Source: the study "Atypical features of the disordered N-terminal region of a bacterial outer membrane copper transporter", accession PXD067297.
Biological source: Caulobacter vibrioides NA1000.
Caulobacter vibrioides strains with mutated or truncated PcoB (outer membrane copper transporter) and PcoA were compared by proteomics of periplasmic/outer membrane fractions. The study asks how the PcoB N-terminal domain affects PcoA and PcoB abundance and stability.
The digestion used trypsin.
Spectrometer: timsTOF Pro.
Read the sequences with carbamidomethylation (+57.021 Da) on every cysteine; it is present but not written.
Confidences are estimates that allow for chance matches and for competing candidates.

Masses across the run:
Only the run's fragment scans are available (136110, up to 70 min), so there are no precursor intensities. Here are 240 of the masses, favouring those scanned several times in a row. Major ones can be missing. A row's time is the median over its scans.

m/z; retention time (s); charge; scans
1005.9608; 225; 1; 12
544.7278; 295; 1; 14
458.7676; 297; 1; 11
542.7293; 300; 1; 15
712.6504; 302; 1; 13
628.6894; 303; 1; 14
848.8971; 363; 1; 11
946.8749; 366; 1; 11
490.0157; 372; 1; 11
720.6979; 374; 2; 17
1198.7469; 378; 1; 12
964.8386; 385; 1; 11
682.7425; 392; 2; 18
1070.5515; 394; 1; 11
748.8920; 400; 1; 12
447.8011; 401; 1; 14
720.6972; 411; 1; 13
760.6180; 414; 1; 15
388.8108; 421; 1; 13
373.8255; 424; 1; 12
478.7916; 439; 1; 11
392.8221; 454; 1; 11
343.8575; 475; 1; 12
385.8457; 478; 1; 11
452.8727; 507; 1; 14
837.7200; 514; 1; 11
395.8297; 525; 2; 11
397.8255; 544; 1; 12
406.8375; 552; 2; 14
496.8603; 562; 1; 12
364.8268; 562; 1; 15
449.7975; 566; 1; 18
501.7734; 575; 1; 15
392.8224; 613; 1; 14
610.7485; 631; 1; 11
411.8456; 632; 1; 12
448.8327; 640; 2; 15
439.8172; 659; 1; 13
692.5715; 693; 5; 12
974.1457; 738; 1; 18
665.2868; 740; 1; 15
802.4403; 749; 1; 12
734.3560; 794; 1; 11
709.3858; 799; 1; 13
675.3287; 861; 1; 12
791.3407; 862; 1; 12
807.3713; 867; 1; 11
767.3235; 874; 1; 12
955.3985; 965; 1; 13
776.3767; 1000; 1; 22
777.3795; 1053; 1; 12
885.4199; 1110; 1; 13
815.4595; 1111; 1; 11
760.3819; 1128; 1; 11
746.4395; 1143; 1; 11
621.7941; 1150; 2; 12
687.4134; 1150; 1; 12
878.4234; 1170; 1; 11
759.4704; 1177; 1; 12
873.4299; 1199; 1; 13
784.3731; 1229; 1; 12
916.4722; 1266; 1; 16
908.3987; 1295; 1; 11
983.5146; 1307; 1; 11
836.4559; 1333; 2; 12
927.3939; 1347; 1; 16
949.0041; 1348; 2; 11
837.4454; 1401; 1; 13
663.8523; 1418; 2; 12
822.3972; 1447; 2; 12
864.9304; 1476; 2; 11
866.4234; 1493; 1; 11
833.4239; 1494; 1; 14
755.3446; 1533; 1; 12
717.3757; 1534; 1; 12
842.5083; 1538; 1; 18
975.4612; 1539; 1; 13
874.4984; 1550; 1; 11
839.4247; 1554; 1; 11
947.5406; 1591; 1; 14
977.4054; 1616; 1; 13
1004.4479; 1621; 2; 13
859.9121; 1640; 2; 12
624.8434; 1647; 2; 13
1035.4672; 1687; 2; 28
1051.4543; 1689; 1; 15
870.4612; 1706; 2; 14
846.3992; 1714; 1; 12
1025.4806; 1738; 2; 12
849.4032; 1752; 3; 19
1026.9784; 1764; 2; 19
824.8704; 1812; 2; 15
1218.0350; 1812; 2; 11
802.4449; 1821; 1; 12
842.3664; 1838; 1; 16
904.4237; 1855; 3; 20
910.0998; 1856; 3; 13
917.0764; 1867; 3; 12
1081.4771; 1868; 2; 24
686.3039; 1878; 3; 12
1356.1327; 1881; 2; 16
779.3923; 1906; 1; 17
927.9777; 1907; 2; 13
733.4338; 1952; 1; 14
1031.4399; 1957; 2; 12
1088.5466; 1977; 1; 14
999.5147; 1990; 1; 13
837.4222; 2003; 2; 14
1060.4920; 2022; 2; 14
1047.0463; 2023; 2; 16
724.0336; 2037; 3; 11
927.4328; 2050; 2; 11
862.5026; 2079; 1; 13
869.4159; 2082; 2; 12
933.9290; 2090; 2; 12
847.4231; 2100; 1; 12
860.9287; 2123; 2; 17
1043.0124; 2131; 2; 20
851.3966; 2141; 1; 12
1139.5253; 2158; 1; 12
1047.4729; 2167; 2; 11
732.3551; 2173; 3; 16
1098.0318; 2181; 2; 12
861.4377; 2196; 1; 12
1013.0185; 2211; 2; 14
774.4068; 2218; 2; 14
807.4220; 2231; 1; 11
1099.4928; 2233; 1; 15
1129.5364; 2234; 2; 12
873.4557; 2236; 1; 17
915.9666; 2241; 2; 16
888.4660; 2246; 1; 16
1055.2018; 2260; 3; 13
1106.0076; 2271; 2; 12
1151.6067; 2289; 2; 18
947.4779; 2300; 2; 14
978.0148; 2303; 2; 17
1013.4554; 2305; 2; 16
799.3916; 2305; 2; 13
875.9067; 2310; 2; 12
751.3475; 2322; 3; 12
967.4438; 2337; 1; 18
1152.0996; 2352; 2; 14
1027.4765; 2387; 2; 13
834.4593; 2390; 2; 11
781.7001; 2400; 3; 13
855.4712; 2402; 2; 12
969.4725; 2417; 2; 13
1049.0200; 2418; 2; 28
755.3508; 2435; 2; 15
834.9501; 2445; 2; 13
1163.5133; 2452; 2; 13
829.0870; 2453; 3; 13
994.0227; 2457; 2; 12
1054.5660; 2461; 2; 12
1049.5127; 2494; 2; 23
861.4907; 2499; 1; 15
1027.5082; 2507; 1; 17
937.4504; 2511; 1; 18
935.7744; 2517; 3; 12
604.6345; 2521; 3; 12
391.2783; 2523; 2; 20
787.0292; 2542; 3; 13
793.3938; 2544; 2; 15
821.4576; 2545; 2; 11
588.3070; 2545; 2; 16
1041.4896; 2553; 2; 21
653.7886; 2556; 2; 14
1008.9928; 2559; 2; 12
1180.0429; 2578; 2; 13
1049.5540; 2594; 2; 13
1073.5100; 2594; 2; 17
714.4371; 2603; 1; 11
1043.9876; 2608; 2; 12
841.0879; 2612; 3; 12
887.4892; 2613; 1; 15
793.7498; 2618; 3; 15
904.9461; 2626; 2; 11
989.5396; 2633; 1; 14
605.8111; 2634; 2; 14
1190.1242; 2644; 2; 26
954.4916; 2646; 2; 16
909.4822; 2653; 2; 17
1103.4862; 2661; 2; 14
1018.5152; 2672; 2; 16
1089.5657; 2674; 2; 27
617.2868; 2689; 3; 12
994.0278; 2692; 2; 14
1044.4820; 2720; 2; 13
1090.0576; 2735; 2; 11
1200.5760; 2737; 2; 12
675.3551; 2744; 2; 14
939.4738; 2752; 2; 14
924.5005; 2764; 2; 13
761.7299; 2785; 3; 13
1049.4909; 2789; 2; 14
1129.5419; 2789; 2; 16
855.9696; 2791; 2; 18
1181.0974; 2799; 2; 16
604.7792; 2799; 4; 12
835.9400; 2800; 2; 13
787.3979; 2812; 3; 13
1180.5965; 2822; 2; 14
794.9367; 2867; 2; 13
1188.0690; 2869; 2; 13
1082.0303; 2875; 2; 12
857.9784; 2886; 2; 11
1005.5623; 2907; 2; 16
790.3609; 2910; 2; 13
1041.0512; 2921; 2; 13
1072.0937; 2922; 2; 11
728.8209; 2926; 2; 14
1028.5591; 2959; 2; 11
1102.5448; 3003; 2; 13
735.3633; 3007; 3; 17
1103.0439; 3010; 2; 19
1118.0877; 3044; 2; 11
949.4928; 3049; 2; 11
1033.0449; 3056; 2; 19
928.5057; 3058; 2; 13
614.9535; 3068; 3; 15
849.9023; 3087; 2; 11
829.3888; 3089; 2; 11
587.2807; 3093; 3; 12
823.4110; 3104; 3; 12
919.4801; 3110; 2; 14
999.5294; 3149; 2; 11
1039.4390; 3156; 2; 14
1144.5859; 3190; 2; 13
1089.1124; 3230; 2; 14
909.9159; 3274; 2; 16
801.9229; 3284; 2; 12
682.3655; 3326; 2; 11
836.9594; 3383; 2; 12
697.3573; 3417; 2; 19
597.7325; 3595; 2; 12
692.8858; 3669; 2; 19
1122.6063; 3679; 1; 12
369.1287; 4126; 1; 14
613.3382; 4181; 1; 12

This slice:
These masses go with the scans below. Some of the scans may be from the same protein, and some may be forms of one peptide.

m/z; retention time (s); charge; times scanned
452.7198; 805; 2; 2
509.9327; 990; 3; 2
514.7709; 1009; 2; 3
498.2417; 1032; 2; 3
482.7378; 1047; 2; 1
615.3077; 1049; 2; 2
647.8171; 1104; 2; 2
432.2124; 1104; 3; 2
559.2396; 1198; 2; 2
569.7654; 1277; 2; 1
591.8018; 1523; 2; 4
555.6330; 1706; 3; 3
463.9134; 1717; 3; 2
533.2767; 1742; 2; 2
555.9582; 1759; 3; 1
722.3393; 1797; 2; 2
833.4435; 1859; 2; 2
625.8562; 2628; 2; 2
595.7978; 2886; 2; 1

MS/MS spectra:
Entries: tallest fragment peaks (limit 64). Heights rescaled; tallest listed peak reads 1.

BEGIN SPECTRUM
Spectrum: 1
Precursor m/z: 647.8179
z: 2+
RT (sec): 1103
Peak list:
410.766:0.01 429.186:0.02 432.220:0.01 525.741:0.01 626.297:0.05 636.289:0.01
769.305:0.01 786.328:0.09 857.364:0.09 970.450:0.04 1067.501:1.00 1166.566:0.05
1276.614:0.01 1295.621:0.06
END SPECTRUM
Ions assigned: 432.220 is y3 +QER, 626.297 is y5 +GH, 786.328 is y6 +C, 857.364 is y7 +A, 429.186 is y7^2+, 970.450 is y8 +L, 1067.501 is y9 +P, 1166.566 is y10 +V, 769.305 is y6-17, 525.741 is y9-17^2+, 636.289 is internal-PLACGH
Best candidate: AGVPLACGHQER (confidence 99%)
Protein: MviM-like NAD-dependent oxidoreductase (CCNA_02094, A0A0H3CB32)

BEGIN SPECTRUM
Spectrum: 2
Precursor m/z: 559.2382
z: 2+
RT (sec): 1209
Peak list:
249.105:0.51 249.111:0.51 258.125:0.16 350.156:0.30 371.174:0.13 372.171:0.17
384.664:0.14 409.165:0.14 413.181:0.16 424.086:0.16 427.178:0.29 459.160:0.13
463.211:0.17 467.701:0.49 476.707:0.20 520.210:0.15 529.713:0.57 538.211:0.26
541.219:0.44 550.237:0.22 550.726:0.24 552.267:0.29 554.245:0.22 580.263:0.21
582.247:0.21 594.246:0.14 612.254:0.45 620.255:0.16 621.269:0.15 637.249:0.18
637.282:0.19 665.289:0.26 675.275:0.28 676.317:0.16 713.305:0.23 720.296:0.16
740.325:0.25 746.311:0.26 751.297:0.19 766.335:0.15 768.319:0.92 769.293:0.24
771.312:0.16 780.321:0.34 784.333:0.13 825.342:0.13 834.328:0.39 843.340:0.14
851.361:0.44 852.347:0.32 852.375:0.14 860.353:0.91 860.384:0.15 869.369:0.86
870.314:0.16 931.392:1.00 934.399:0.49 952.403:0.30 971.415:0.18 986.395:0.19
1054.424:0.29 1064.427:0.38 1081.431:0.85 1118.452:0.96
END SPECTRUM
Ions assigned: 249.111 is y2 +TE, 350.156 is y3 +T, 538.211 is y5 +GM, 675.275 is y6 +H, 746.311 is y7 +A, 860.353 is y8 +N, 931.392 is y9 +A, 258.125 is b2 +WA, 372.171 is b3 +N, 580.263 is b5 +AH, 637.282 is b6 +G, 768.319 is b7 +M, 384.664 is b7^2+, 869.369 is b8 +T, 520.210 is y5-18, 843.340 is y8-17, 620.255 is b6-17, 751.297 is b7-17, 851.361 is b8-18, 852.347 is b8-17, 952.403 is b9-18, 476.707 is b9-18^2+, 552.267 is a5, 740.325 is a7, 550.237 is precursor-18^2+, 550.726 is precursor-17^2+, 427.178 is internal-HGMT
Best candidate: WANAHGMTTE (confidence 99%)
Protein: Peptide chain release factor 2 (prfB, B8GWM3)

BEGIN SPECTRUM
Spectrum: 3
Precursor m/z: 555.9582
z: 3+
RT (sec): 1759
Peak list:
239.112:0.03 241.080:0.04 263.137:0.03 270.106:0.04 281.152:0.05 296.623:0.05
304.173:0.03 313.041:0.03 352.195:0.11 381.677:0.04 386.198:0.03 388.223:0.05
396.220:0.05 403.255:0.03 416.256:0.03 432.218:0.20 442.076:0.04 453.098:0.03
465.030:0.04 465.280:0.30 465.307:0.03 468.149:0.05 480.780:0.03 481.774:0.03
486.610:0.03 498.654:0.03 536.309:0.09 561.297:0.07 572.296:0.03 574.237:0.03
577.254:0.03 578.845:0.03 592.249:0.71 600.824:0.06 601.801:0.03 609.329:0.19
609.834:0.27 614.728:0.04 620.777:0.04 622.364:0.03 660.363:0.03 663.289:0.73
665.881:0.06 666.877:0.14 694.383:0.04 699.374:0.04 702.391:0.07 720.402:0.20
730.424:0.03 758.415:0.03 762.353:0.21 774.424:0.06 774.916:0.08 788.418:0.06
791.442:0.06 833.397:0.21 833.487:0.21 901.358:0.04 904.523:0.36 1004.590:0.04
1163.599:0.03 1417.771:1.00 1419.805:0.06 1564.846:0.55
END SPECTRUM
Ions assigned: 432.218 is y4, 592.249 is y5 +C, 663.289 is y6 +A, 762.353 is y7 +V, 381.677 is y7^2+, 833.397 is y8 +A, 352.195 is b3 +LTH, 465.280 is b4 +I, 720.402 is b7 +PTG, 833.487 is b8 +I, 904.523 is b9 +A, 702.391 is b7-18, 239.112 is internal-TH
Best candidate: LTHIPTGIAVACQ[Deamidated]AGR (confidence 95%)
Protein: Peptide chain release factor 2 (prfB, B8GWM3)

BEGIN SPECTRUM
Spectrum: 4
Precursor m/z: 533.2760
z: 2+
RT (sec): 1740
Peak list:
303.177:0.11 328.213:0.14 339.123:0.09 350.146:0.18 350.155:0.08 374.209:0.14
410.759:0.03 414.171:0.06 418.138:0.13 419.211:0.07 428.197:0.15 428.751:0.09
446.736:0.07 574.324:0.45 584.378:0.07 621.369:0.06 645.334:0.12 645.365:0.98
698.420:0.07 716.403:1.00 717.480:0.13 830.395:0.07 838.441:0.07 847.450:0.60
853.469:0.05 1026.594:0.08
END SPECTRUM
Ions assigned: 303.177 is y2 +QR, 374.209 is y3 +A, 574.324 is y5 +SL, 645.365 is y6 +A, 716.403 is y7 +A, 847.450 is y8 +M, 350.155 is b3 +AFM
Best candidate: AFMAASLAQR (confidence 99%)
Protein: Peptide chain release factor 2 (prfB, B8GWM3)

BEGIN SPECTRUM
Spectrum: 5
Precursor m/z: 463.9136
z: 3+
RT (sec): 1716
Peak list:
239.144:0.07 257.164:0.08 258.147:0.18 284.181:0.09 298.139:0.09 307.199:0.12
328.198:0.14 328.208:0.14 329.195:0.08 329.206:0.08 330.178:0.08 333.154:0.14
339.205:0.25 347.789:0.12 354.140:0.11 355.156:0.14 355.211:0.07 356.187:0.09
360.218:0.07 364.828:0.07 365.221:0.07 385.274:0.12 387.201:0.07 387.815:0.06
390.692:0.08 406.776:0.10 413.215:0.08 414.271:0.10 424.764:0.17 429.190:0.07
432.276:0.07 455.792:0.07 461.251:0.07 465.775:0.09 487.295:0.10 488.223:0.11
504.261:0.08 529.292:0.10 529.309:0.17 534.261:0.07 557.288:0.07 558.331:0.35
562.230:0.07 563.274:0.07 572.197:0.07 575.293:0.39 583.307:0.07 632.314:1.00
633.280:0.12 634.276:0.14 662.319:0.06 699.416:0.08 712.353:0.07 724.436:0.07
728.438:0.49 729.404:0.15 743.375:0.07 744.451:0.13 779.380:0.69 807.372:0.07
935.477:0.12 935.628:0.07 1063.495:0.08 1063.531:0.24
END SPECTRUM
Ions assigned: 355.211 is y3 +HAK, 575.293 is y5 +GY, 632.314 is y6 +G, 779.380 is y7 +F, 935.477 is y9 +GV, 1063.531 is y11 +GA, 429.190 is internal-GYHA
Best candidate: AGVVGAGVFGGYHAK (confidence 90%)
Protein: MviM-like NAD-dependent oxidoreductase (CCNA_02094, A0A0H3CB32)

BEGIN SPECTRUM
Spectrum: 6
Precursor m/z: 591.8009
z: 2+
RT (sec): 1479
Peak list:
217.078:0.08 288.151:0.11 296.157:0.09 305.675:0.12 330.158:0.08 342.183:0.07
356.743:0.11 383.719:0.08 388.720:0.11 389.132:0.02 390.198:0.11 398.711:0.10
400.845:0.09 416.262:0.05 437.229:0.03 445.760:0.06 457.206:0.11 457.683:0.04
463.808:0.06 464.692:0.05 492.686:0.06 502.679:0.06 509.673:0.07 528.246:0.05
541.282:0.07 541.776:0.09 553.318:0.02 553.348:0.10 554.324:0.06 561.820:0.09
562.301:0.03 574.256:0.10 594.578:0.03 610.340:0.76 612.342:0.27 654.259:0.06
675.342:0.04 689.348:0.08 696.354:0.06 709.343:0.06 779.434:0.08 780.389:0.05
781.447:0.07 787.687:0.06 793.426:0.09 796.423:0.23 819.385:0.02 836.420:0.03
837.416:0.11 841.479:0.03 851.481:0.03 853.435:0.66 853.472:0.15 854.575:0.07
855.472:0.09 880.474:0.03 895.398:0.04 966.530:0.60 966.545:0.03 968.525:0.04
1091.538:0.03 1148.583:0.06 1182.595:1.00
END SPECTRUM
Ions assigned: 416.262 is y3 +QIR, 553.318 is y4 +H, 610.340 is y5 +G, 305.675 is y5^2+, 796.423 is y6 +W, 398.711 is y6^2+, 853.435 is y7 +G, 966.530 is y8 +I, 541.282 is y9^2+ +D, 217.078 is b2 +TD, 895.398 is b8, 390.198 is y6-17^2+, 836.420 is y7-17, 1182.595 is precursor
Best candidate: TDIGWGHQIR (confidence 99%)
Protein: Peptide chain release factor 2 (prfB, B8GWM3)

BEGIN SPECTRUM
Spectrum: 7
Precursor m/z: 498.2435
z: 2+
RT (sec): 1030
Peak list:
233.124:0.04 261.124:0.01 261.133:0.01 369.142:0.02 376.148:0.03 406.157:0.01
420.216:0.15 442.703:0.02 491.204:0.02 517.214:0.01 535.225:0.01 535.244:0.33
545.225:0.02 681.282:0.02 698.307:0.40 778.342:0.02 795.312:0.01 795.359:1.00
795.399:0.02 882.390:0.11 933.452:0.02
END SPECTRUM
Ions assigned: 420.216 is y4, 535.244 is y5 +D, 698.307 is y6 +Y, 795.359 is y7 +P, 882.390 is y8 +S, 681.282 is y6-17, 261.124 is internal-PY, 376.148 is internal-PYD
Best candidate: ISPYDSSAR (confidence 99%)
Protein: Peptide chain release factor 2 (prfB, B8GWM3)

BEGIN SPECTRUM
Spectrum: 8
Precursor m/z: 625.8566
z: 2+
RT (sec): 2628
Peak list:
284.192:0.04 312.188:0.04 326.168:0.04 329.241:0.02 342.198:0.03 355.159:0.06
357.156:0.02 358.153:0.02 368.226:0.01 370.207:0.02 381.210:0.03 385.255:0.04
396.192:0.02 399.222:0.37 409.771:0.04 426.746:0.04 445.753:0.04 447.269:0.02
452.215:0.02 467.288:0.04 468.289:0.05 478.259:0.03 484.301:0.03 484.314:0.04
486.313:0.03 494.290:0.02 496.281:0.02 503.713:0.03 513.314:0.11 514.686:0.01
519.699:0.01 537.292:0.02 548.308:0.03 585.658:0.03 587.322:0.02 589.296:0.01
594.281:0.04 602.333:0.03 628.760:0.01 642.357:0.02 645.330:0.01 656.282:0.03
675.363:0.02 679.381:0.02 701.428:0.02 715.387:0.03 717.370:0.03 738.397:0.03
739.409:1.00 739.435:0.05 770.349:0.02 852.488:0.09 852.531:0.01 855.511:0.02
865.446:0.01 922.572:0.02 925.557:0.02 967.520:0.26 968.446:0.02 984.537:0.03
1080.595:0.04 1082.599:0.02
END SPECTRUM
Ions assigned: 385.255 is y3 +PLR, 513.314 is y4 +Q, 642.357 is y5 +E, 739.409 is y6 +P, 370.207 is y6^2+, 852.488 is y7 +I, 426.746 is y7^2+, 967.520 is y8 +D, 1080.595 is y9 +L, 284.192 is b3 +GLL, 399.222 is b4 +D, 738.397 is b7 +IPE, 368.226 is y3-17, 496.281 is y4-17, 381.210 is b4-18, 494.290 is b5-18, 326.168 is internal-DIP, 355.159 is internal-PEQ, 452.215 is internal-PEQP
Best candidate: GLLDIPEQPLR (confidence 99%)
Protein: MviM-like NAD-dependent oxidoreductase (CCNA_02094, A0A0H3CB32)

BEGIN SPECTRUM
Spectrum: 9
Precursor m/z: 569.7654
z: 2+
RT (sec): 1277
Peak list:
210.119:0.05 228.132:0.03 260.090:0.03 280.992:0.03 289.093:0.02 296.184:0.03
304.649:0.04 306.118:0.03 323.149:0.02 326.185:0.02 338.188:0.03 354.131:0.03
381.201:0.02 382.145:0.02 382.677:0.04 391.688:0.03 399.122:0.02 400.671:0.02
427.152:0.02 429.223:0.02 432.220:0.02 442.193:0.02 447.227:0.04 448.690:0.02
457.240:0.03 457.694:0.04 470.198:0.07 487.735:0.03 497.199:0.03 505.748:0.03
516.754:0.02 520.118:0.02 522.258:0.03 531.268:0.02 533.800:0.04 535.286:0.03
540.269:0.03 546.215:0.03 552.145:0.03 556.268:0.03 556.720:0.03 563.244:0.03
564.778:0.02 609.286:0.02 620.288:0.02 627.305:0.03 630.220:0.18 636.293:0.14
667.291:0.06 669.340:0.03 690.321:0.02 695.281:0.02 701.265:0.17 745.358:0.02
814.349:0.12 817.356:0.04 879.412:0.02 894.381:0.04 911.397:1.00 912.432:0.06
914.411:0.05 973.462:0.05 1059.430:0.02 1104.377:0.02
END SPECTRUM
Against scan 1, this peptide measures about 156.11 Da lighter. Moved by the same mass: scan 1's y5 to 470.198 (y4 here), y6 to 630.220 (y5 here), y7 to 701.265 (y6 here), y8 to 814.349 (y7 here), y9 to 911.397 (y8 here).
Ions assigned: 470.198 is y4, 630.220 is y5 +C, 701.265 is y6 +A, 814.349 is y7 +L, 911.397 is y8 +P, 505.748 is y9^2+ +V, 228.132 is b3 +AGV, 669.340 is b7, 432.220 is b9^2+ +GH, 894.381 is y8-17, 973.462 is b10-18, 487.735 is b10-17^2+, 289.093 is internal-ACG, 636.293 is internal-PLACGH
Best candidate: AGVPLACGHQE (confidence 99%)
Protein: MviM-like NAD-dependent oxidoreductase (CCNA_02094, A0A0H3CB32)

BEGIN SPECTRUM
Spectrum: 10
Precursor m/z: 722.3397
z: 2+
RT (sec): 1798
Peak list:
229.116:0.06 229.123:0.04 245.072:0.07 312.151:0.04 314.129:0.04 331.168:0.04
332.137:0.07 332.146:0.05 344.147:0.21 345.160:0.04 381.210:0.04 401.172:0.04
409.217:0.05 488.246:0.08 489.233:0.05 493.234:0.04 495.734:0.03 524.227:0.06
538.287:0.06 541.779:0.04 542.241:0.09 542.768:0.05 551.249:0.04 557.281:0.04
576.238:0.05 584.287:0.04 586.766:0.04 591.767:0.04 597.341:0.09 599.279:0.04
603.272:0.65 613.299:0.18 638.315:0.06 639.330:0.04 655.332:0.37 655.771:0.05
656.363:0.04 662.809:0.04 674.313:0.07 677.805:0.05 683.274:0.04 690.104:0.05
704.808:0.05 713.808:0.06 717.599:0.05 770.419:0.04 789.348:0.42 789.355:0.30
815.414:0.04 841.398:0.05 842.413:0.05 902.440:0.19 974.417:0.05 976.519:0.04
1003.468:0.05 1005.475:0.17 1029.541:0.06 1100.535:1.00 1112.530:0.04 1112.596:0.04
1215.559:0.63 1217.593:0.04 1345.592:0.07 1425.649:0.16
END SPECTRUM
Ions assigned: 332.146 is y3 +PSE, 488.246 is y4 +R, 603.272 is y5 +D, 789.355 is y6 +W, 902.440 is y7 +L, 1003.468 is y8 +T, 1100.535 is y9 +P, 1215.559 is y10 +D, 229.116 is b2 +VE, 344.147 is b3 +D, 542.241 is b5 +PT, 655.332 is b6 +L, 841.398 is b7 +W, 1112.530 is b9 +DR, 314.129 is y3-18, 493.234 is y8-18^2+, 599.279 is y10-18^2+, 524.227 is b5-18, 613.299 is internal-PTLWD
Best candidate: VEDPTLWDRPSE (confidence 99%)
Protein: Peptide chain release factor 2 (prfB, B8GWM3)

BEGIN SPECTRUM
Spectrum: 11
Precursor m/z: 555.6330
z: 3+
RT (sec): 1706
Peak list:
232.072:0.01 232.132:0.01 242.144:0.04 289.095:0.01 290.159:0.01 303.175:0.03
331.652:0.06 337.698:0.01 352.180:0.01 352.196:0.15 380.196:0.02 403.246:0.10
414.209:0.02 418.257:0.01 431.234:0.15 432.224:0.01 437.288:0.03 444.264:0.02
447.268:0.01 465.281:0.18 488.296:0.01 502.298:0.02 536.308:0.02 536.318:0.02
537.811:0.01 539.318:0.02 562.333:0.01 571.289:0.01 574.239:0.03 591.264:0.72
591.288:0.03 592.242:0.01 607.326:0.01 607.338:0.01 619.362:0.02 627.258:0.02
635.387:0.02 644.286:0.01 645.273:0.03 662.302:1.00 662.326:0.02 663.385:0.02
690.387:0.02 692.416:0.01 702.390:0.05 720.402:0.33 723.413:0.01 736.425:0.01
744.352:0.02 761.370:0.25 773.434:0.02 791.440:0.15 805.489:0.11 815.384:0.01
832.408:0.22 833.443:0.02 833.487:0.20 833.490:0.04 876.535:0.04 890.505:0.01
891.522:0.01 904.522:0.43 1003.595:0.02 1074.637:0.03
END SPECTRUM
Relative to scan 3, the neutral mass is about 0.98 Da lighter. The peaks in common include that scan's b3, b4, b7, b8 and b9. Shifted by that mass: that scan's y4 to 431.234, y5 to 591.264, y6 to 662.302, y7 to 761.370, y8 to 832.408.
Ions assigned: 303.175 is y3 +AGR, 431.234 is y4 +Q, 591.264 is y5 +C, 662.302 is y6 +A, 331.652 is y6^2+, 761.370 is y7 +V, 832.408 is y8 +A, 352.196 is b3 +LTH, 465.281 is b4 +I, 562.333 is b5 +P, 663.385 is b6 +T, 720.402 is b7 +G, 833.487 is b8 +I, 904.522 is b9 +A, 1003.595 is b10 +V, 502.298 is b10^2+, 1074.637 is b11 +A, 537.811 is b11^2+, 414.209 is y4-17, 574.239 is y5-17, 645.273 is y6-17, 744.352 is y7-17, 815.384 is y8-17, 447.268 is b4-18, 702.390 is b7-18, 437.288 is a4, 635.387 is a6, 805.489 is a8, 289.095 is internal-CQ, 539.318 is internal-PTGIAV
Best candidate: LTHIPTGIAVACQAGR (confidence 99%)
Protein: Peptide chain release factor 2 (prfB, B8GWM3)

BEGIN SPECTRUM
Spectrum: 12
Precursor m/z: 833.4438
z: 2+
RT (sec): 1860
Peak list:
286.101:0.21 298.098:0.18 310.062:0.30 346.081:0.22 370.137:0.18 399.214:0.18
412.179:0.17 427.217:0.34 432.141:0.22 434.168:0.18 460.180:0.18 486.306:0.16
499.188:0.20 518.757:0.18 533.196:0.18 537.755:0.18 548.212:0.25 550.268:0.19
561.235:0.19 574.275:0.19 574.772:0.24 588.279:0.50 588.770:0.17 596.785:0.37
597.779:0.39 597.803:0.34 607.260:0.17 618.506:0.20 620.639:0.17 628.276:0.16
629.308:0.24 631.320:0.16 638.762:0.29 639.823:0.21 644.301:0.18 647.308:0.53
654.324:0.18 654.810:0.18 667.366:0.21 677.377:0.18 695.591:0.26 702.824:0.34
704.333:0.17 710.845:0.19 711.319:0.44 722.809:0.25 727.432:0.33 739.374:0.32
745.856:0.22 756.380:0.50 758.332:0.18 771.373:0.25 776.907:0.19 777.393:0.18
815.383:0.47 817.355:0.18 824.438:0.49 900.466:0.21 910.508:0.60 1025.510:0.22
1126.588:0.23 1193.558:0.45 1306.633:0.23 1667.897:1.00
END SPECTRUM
Ions assigned: 910.508 is y9, 1126.588 is y11 +TD, 776.907 is y15^2+, 427.217 is b4, 756.380 is b7 +ITD, 824.438 is precursor-18^2+
Best candidate: LPDTITDPSPVAGVQR (confidence 90%)
Protein: HipA-related phosphatidylinositol 3/4-kinase (CCNA_02821, A0A0H3CA27)

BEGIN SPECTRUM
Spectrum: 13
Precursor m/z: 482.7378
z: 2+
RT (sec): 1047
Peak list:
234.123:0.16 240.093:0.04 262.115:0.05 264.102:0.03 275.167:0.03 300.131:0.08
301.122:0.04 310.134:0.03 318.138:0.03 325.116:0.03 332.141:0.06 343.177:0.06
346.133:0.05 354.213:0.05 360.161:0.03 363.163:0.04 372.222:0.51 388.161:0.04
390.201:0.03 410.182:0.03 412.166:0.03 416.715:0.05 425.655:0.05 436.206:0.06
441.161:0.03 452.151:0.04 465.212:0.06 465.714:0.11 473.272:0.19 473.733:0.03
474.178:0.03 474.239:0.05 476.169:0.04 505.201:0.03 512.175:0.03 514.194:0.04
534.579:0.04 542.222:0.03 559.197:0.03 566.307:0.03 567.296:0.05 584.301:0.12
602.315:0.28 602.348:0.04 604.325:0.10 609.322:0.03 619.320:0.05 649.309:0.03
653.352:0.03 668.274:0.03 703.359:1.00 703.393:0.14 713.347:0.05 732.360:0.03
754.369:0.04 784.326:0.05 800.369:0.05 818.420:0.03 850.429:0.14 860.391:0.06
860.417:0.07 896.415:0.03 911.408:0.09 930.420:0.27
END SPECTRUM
Ions assigned: 275.167 is y3 +AGK, 372.222 is y4 +P, 473.272 is y5 +T, 602.315 is y6 +E, 703.359 is y7 +T, 850.429 is y8 +F, 262.115 is b2 +NF, 363.163 is b3 +T, 354.213 is y4-18, 584.301 is y6-18, 343.177 is y7-18^2+, 416.715 is y8-18^2+, 346.133 is b3-17, 800.369 is b8-18, 234.123 is a2, 473.733 is precursor-18^2+, 332.141 is internal-TET
Best candidate: NFTETPAGK (confidence 99%)
Protein: MviM-like NAD-dependent oxidoreductase (CCNA_02094, A0A0H3CB32)

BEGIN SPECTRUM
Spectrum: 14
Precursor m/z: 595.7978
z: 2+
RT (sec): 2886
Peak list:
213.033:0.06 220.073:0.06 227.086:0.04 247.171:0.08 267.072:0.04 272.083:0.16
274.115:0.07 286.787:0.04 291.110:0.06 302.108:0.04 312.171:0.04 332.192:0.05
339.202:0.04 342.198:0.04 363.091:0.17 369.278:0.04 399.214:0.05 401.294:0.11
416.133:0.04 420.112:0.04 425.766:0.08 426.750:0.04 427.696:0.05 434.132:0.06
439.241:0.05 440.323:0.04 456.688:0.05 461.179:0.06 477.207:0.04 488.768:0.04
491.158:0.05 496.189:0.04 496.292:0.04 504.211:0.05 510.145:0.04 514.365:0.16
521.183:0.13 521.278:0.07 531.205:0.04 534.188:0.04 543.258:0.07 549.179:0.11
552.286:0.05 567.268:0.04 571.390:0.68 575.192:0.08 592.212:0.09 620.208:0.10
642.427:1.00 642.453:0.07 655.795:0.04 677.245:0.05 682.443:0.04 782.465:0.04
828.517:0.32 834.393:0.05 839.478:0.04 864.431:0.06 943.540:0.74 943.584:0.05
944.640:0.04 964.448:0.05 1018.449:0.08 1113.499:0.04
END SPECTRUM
Ions assigned: 401.294 is y3 +LLR, 514.365 is y4 +I, 571.390 is y5 +G, 642.427 is y6 +A, 828.517 is y7 +W, 943.540 is y8 +D, 552.286 is y9^2+ +C, 363.091 is b3 +SCD, 549.179 is b4 +W, 620.208 is b5 +A, 677.245 is b6 +G, 220.073 is a2, 521.183 is a4
Best candidate: SCDWAGILLR (confidence 99%)
Protein: Peptide chain release factor 2 (prfB, B8GWM3)

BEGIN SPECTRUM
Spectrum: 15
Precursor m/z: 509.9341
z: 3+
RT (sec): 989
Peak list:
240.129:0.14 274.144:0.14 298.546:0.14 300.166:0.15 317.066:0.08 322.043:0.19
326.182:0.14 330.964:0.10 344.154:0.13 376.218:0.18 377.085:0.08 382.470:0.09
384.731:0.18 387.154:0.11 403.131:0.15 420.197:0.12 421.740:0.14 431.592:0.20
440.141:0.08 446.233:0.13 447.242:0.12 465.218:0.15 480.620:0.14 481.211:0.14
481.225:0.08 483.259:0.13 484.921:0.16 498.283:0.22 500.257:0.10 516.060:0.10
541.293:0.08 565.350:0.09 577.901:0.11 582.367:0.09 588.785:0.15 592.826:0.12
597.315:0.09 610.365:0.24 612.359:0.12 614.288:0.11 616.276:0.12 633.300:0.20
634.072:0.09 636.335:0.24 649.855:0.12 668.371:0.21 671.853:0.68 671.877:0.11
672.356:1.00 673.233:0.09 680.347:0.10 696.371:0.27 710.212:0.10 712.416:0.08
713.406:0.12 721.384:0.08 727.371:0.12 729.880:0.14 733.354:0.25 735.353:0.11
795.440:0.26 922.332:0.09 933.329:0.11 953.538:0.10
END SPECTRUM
Ions assigned: 446.233 is y4, 733.354 is y7 +TGE, 592.826 is y11^2+, 636.335 is y12^2+ +S, 671.853 is y13^2+ +A, 344.154 is b4, 500.257 is b5 +R, 597.315 is b6 +P, 696.371 is b7 +V, 795.440 is b8 +V, 300.166 is y3-17, 614.288 is y6-18, 727.371 is y14-17^2+, 633.300 is b13-17^2+, 672.356 is y13^2+ iso1
Best candidate: GQASRPVVTGEEAAR (confidence 99%)
Protein: MviM-like NAD-dependent oxidoreductase (CCNA_02094, A0A0H3CB32)

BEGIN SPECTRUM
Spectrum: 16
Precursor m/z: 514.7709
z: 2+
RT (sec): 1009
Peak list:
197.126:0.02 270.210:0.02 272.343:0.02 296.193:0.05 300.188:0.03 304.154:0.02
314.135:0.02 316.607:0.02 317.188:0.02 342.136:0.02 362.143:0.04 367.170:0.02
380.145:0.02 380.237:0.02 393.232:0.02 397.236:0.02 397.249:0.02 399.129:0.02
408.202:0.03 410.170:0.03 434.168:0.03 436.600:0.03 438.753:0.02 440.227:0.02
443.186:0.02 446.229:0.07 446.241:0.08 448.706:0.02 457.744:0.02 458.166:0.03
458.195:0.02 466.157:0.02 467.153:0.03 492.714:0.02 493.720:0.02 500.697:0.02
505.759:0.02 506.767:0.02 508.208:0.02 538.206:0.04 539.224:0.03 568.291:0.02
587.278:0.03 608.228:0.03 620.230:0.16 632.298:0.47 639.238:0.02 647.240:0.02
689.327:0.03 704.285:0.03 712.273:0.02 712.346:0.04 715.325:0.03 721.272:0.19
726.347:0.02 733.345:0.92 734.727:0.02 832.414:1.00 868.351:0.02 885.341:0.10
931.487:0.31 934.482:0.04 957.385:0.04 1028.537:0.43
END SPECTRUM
Relative to scan 15, the neutral mass is about 499.25 Da lighter. Shared peaks include scan 15's y4 and y7. Moved by the same mass: that scan's b8 to 296.193 (b3 here).
Ions assigned: 317.188 is y3 +AAR, 446.241 is y4 +E, 632.298 is y6 +GE, 733.345 is y7 +T, 832.414 is y8 +V, 931.487 is y9 +V, 197.126 is b2 +PV, 296.193 is b3 +V, 397.249 is b4 +T, 712.346 is b7 +GEE, 715.325 is y7-18, 408.202 is y8-17^2+, 505.759 is precursor-18^2+, 1028.537 is precursor
Best candidate: PVVTGEEAAR (confidence 99%)
Protein: MviM-like NAD-dependent oxidoreductase (CCNA_02094, A0A0H3CB32)

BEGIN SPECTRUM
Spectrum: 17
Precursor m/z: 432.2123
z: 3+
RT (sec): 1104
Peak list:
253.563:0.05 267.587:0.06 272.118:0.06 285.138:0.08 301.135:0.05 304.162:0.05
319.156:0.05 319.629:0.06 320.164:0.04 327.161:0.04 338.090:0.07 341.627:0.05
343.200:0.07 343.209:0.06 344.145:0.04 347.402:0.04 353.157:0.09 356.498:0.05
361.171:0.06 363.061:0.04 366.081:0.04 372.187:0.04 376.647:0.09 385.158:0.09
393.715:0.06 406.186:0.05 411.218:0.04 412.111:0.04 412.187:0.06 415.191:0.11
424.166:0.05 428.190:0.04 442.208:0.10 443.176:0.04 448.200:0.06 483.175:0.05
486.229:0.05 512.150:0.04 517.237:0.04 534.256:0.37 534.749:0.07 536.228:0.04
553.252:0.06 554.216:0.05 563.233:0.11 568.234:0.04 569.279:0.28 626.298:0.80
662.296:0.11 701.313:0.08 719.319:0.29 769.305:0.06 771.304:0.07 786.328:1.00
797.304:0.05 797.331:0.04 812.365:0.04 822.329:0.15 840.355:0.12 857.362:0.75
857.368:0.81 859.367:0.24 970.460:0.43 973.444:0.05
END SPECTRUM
The same neutral mass as scan 1, in a different charge state and at about the same time. The peaks in common include that scan's y5, y6, y7 and y8.
Ions assigned: 304.162 is y2 +ER, 569.279 is y4 +HQ, 285.138 is y4^2+, 626.298 is y5 +G, 786.328 is y6 +C, 857.368 is y7 +A, 970.460 is y8 +L, 534.256 is y9^2+ +P, 415.191 is y3-17, 769.305 is y6-17, 385.158 is y6-17^2+, 840.355 is y7-17, 442.208 is internal-PLAC, 483.175 is internal-CGHQ
Best candidate: AGVPLACGHQER (confidence 99%)
Protein: MviM-like NAD-dependent oxidoreductase (CCNA_02094, A0A0H3CB32)

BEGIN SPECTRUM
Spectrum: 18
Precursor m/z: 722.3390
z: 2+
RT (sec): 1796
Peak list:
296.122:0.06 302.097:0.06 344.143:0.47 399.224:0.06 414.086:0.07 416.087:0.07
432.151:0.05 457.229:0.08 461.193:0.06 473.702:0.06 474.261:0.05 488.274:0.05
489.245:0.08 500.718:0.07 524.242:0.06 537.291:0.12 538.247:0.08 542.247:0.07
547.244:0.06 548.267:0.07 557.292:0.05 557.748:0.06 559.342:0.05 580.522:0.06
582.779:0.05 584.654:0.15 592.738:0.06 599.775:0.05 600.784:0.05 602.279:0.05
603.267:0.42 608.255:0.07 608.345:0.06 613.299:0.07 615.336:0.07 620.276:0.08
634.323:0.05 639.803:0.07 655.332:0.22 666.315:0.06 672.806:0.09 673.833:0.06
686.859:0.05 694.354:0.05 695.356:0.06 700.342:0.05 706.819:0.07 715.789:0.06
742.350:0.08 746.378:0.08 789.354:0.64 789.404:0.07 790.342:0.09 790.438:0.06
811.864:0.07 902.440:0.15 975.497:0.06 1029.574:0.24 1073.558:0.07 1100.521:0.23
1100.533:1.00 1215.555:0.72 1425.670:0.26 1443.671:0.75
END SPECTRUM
The same precursor as scan 10 and at about the same time. Shared peaks include that scan's b3, b5, b6, y5, y6, y7, y9 and y10.
Ions assigned: 603.267 is y5, 789.354 is y6 +W, 902.440 is y7 +L, 1100.533 is y9 +PT, 1215.555 is y10 +D, 672.806 is y11^2+ +E, 344.143 is b3 +VED, 542.247 is b5 +PT, 655.332 is b6 +L, 599.775 is y10-17^2+, 524.242 is b5-18, 548.267 is b9-17^2+, 639.803 is b11-18^2+, 1443.671 is precursor, 613.299 is internal-PTLWD
Best candidate: VEDPTLWDRPSE (confidence 99%)
Protein: Peptide chain release factor 2 (prfB, B8GWM3)

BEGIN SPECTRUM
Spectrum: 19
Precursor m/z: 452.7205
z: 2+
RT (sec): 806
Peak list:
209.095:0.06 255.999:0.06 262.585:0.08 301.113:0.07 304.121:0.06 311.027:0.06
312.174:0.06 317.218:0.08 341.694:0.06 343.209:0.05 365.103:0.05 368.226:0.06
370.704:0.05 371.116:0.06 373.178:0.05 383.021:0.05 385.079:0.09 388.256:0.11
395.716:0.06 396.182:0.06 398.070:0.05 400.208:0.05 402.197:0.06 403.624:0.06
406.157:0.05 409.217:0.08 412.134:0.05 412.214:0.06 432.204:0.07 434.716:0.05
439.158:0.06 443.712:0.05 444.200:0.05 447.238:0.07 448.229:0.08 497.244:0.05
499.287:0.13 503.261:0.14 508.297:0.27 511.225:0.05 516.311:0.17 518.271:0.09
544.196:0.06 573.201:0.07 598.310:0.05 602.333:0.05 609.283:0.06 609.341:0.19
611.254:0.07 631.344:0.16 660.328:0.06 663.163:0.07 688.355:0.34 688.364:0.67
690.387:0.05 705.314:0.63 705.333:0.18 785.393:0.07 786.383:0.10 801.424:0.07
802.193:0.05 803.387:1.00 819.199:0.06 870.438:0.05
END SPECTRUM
Ions assigned: 317.218 is y3 +GIK, 388.256 is y4 +A, 516.311 is y5 +Q, 631.344 is y6 +D, 688.364 is y7 +G, 803.387 is y8 +D, 402.197 is y8^2+, 499.287 is y5-17, 371.116 is b4-18, 443.712 is precursor-18^2+, 301.113 is internal-GDQ
Best candidate: TDGDQAGIK (confidence 99%)
Protein: Peptide chain release factor 2 (prfB, B8GWM3)

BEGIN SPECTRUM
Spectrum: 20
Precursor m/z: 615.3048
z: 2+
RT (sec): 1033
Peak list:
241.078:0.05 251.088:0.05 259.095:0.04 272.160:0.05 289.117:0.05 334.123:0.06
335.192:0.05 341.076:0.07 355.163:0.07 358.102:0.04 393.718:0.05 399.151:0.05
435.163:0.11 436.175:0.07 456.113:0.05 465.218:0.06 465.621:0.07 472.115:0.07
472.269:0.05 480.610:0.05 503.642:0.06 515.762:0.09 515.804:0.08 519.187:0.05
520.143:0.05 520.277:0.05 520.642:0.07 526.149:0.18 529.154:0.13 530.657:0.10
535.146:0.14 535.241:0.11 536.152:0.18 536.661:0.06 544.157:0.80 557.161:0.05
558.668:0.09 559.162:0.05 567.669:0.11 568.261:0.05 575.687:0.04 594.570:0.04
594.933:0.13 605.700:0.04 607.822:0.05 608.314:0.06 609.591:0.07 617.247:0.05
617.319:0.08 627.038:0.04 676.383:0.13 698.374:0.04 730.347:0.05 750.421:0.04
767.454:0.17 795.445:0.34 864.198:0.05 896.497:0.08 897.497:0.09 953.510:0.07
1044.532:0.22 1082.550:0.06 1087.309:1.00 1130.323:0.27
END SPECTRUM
Ions assigned: 334.123 is y3 +GEE, 1044.532 is y10, 795.445 is b8, 896.497 is b9 +T, 953.510 is b10 +G, 1082.550 is b11 +E, 259.095 is y2-18, 767.454 is a8, 897.497 is b9 iso1
Best candidate: GQASRPVVTGEE (confidence 70%)
Protein: MviM-like NAD-dependent oxidoreductase (CCNA_02094, A0A0H3CB32), if the peptide is right

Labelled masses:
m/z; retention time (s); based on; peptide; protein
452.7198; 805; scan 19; TDGDQAGIK; prfB
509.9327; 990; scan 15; GQASRPVVTGEEAAR; MviM-like NAD-dependent oxidoreductase (A0A0H3CB32)
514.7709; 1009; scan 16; PVVTGEEAAR; MviM-like NAD-dependent oxidoreductase (A0A0H3CB32)
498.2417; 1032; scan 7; ISPYDSSAR; prfB
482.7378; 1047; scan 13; NFTETPAGK; MviM-like NAD-dependent oxidoreductase (A0A0H3CB32)
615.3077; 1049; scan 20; GQASRPVVTGEE (uncertain); MviM-like NAD-dependent oxidoreductase (A0A0H3CB32), if the peptide is right
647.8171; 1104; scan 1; AGVPLACGHQER; MviM-like NAD-dependent oxidoreductase (A0A0H3CB32)
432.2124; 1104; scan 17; AGVPLACGHQER; MviM-like NAD-dependent oxidoreductase (A0A0H3CB32)
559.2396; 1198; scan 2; WANAHGMTTE; prfB
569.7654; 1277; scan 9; AGVPLACGHQE; MviM-like NAD-dependent oxidoreductase (A0A0H3CB32)
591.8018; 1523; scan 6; TDIGWGHQIR; prfB
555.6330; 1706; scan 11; LTHIPTGIAVACQAGR; prfB
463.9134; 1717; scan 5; AGVVGAGVFGGYHAK; MviM-like NAD-dependent oxidoreductase (A0A0H3CB32)
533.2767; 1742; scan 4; AFMAASLAQR; prfB
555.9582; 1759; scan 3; LTHIPTGIAVACQ[Deamidated]AGR; prfB
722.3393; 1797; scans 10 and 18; VEDPTLWDRPSE; prfB
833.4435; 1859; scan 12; LPDTITDPSPVAGVQR; HipA-related phosphatidylinositol 3/4-kinase (A0A0H3CA27)
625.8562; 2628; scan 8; GLLDIPEQPLR; MviM-like NAD-dependent oxidoreductase (A0A0H3CB32)
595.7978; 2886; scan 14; SCDWAGILLR; prfB

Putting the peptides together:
- Scans 1, 5, 8, 9, 13, 15, 16 and 17: 7 peptides of MviM-like NAD-dependent oxidoreductase (CCNA_02094, A0A0H3CB32). These scans cover residues 7-21, 113-124, 131-141, 253-261 and 277-291 of its 305 residues. Scan 20 may belong here too.
- Scans 2, 3, 4, 6, 7, 10, 11, 14, 18 and 19: 8 peptides of Peptide chain release factor 2 (prfB, B8GWM3). These scans cover residues 36-47, 136-145, 150-159, 164-172, 199-207, 258-273, 310-319 and 351-360 of its 371 residues.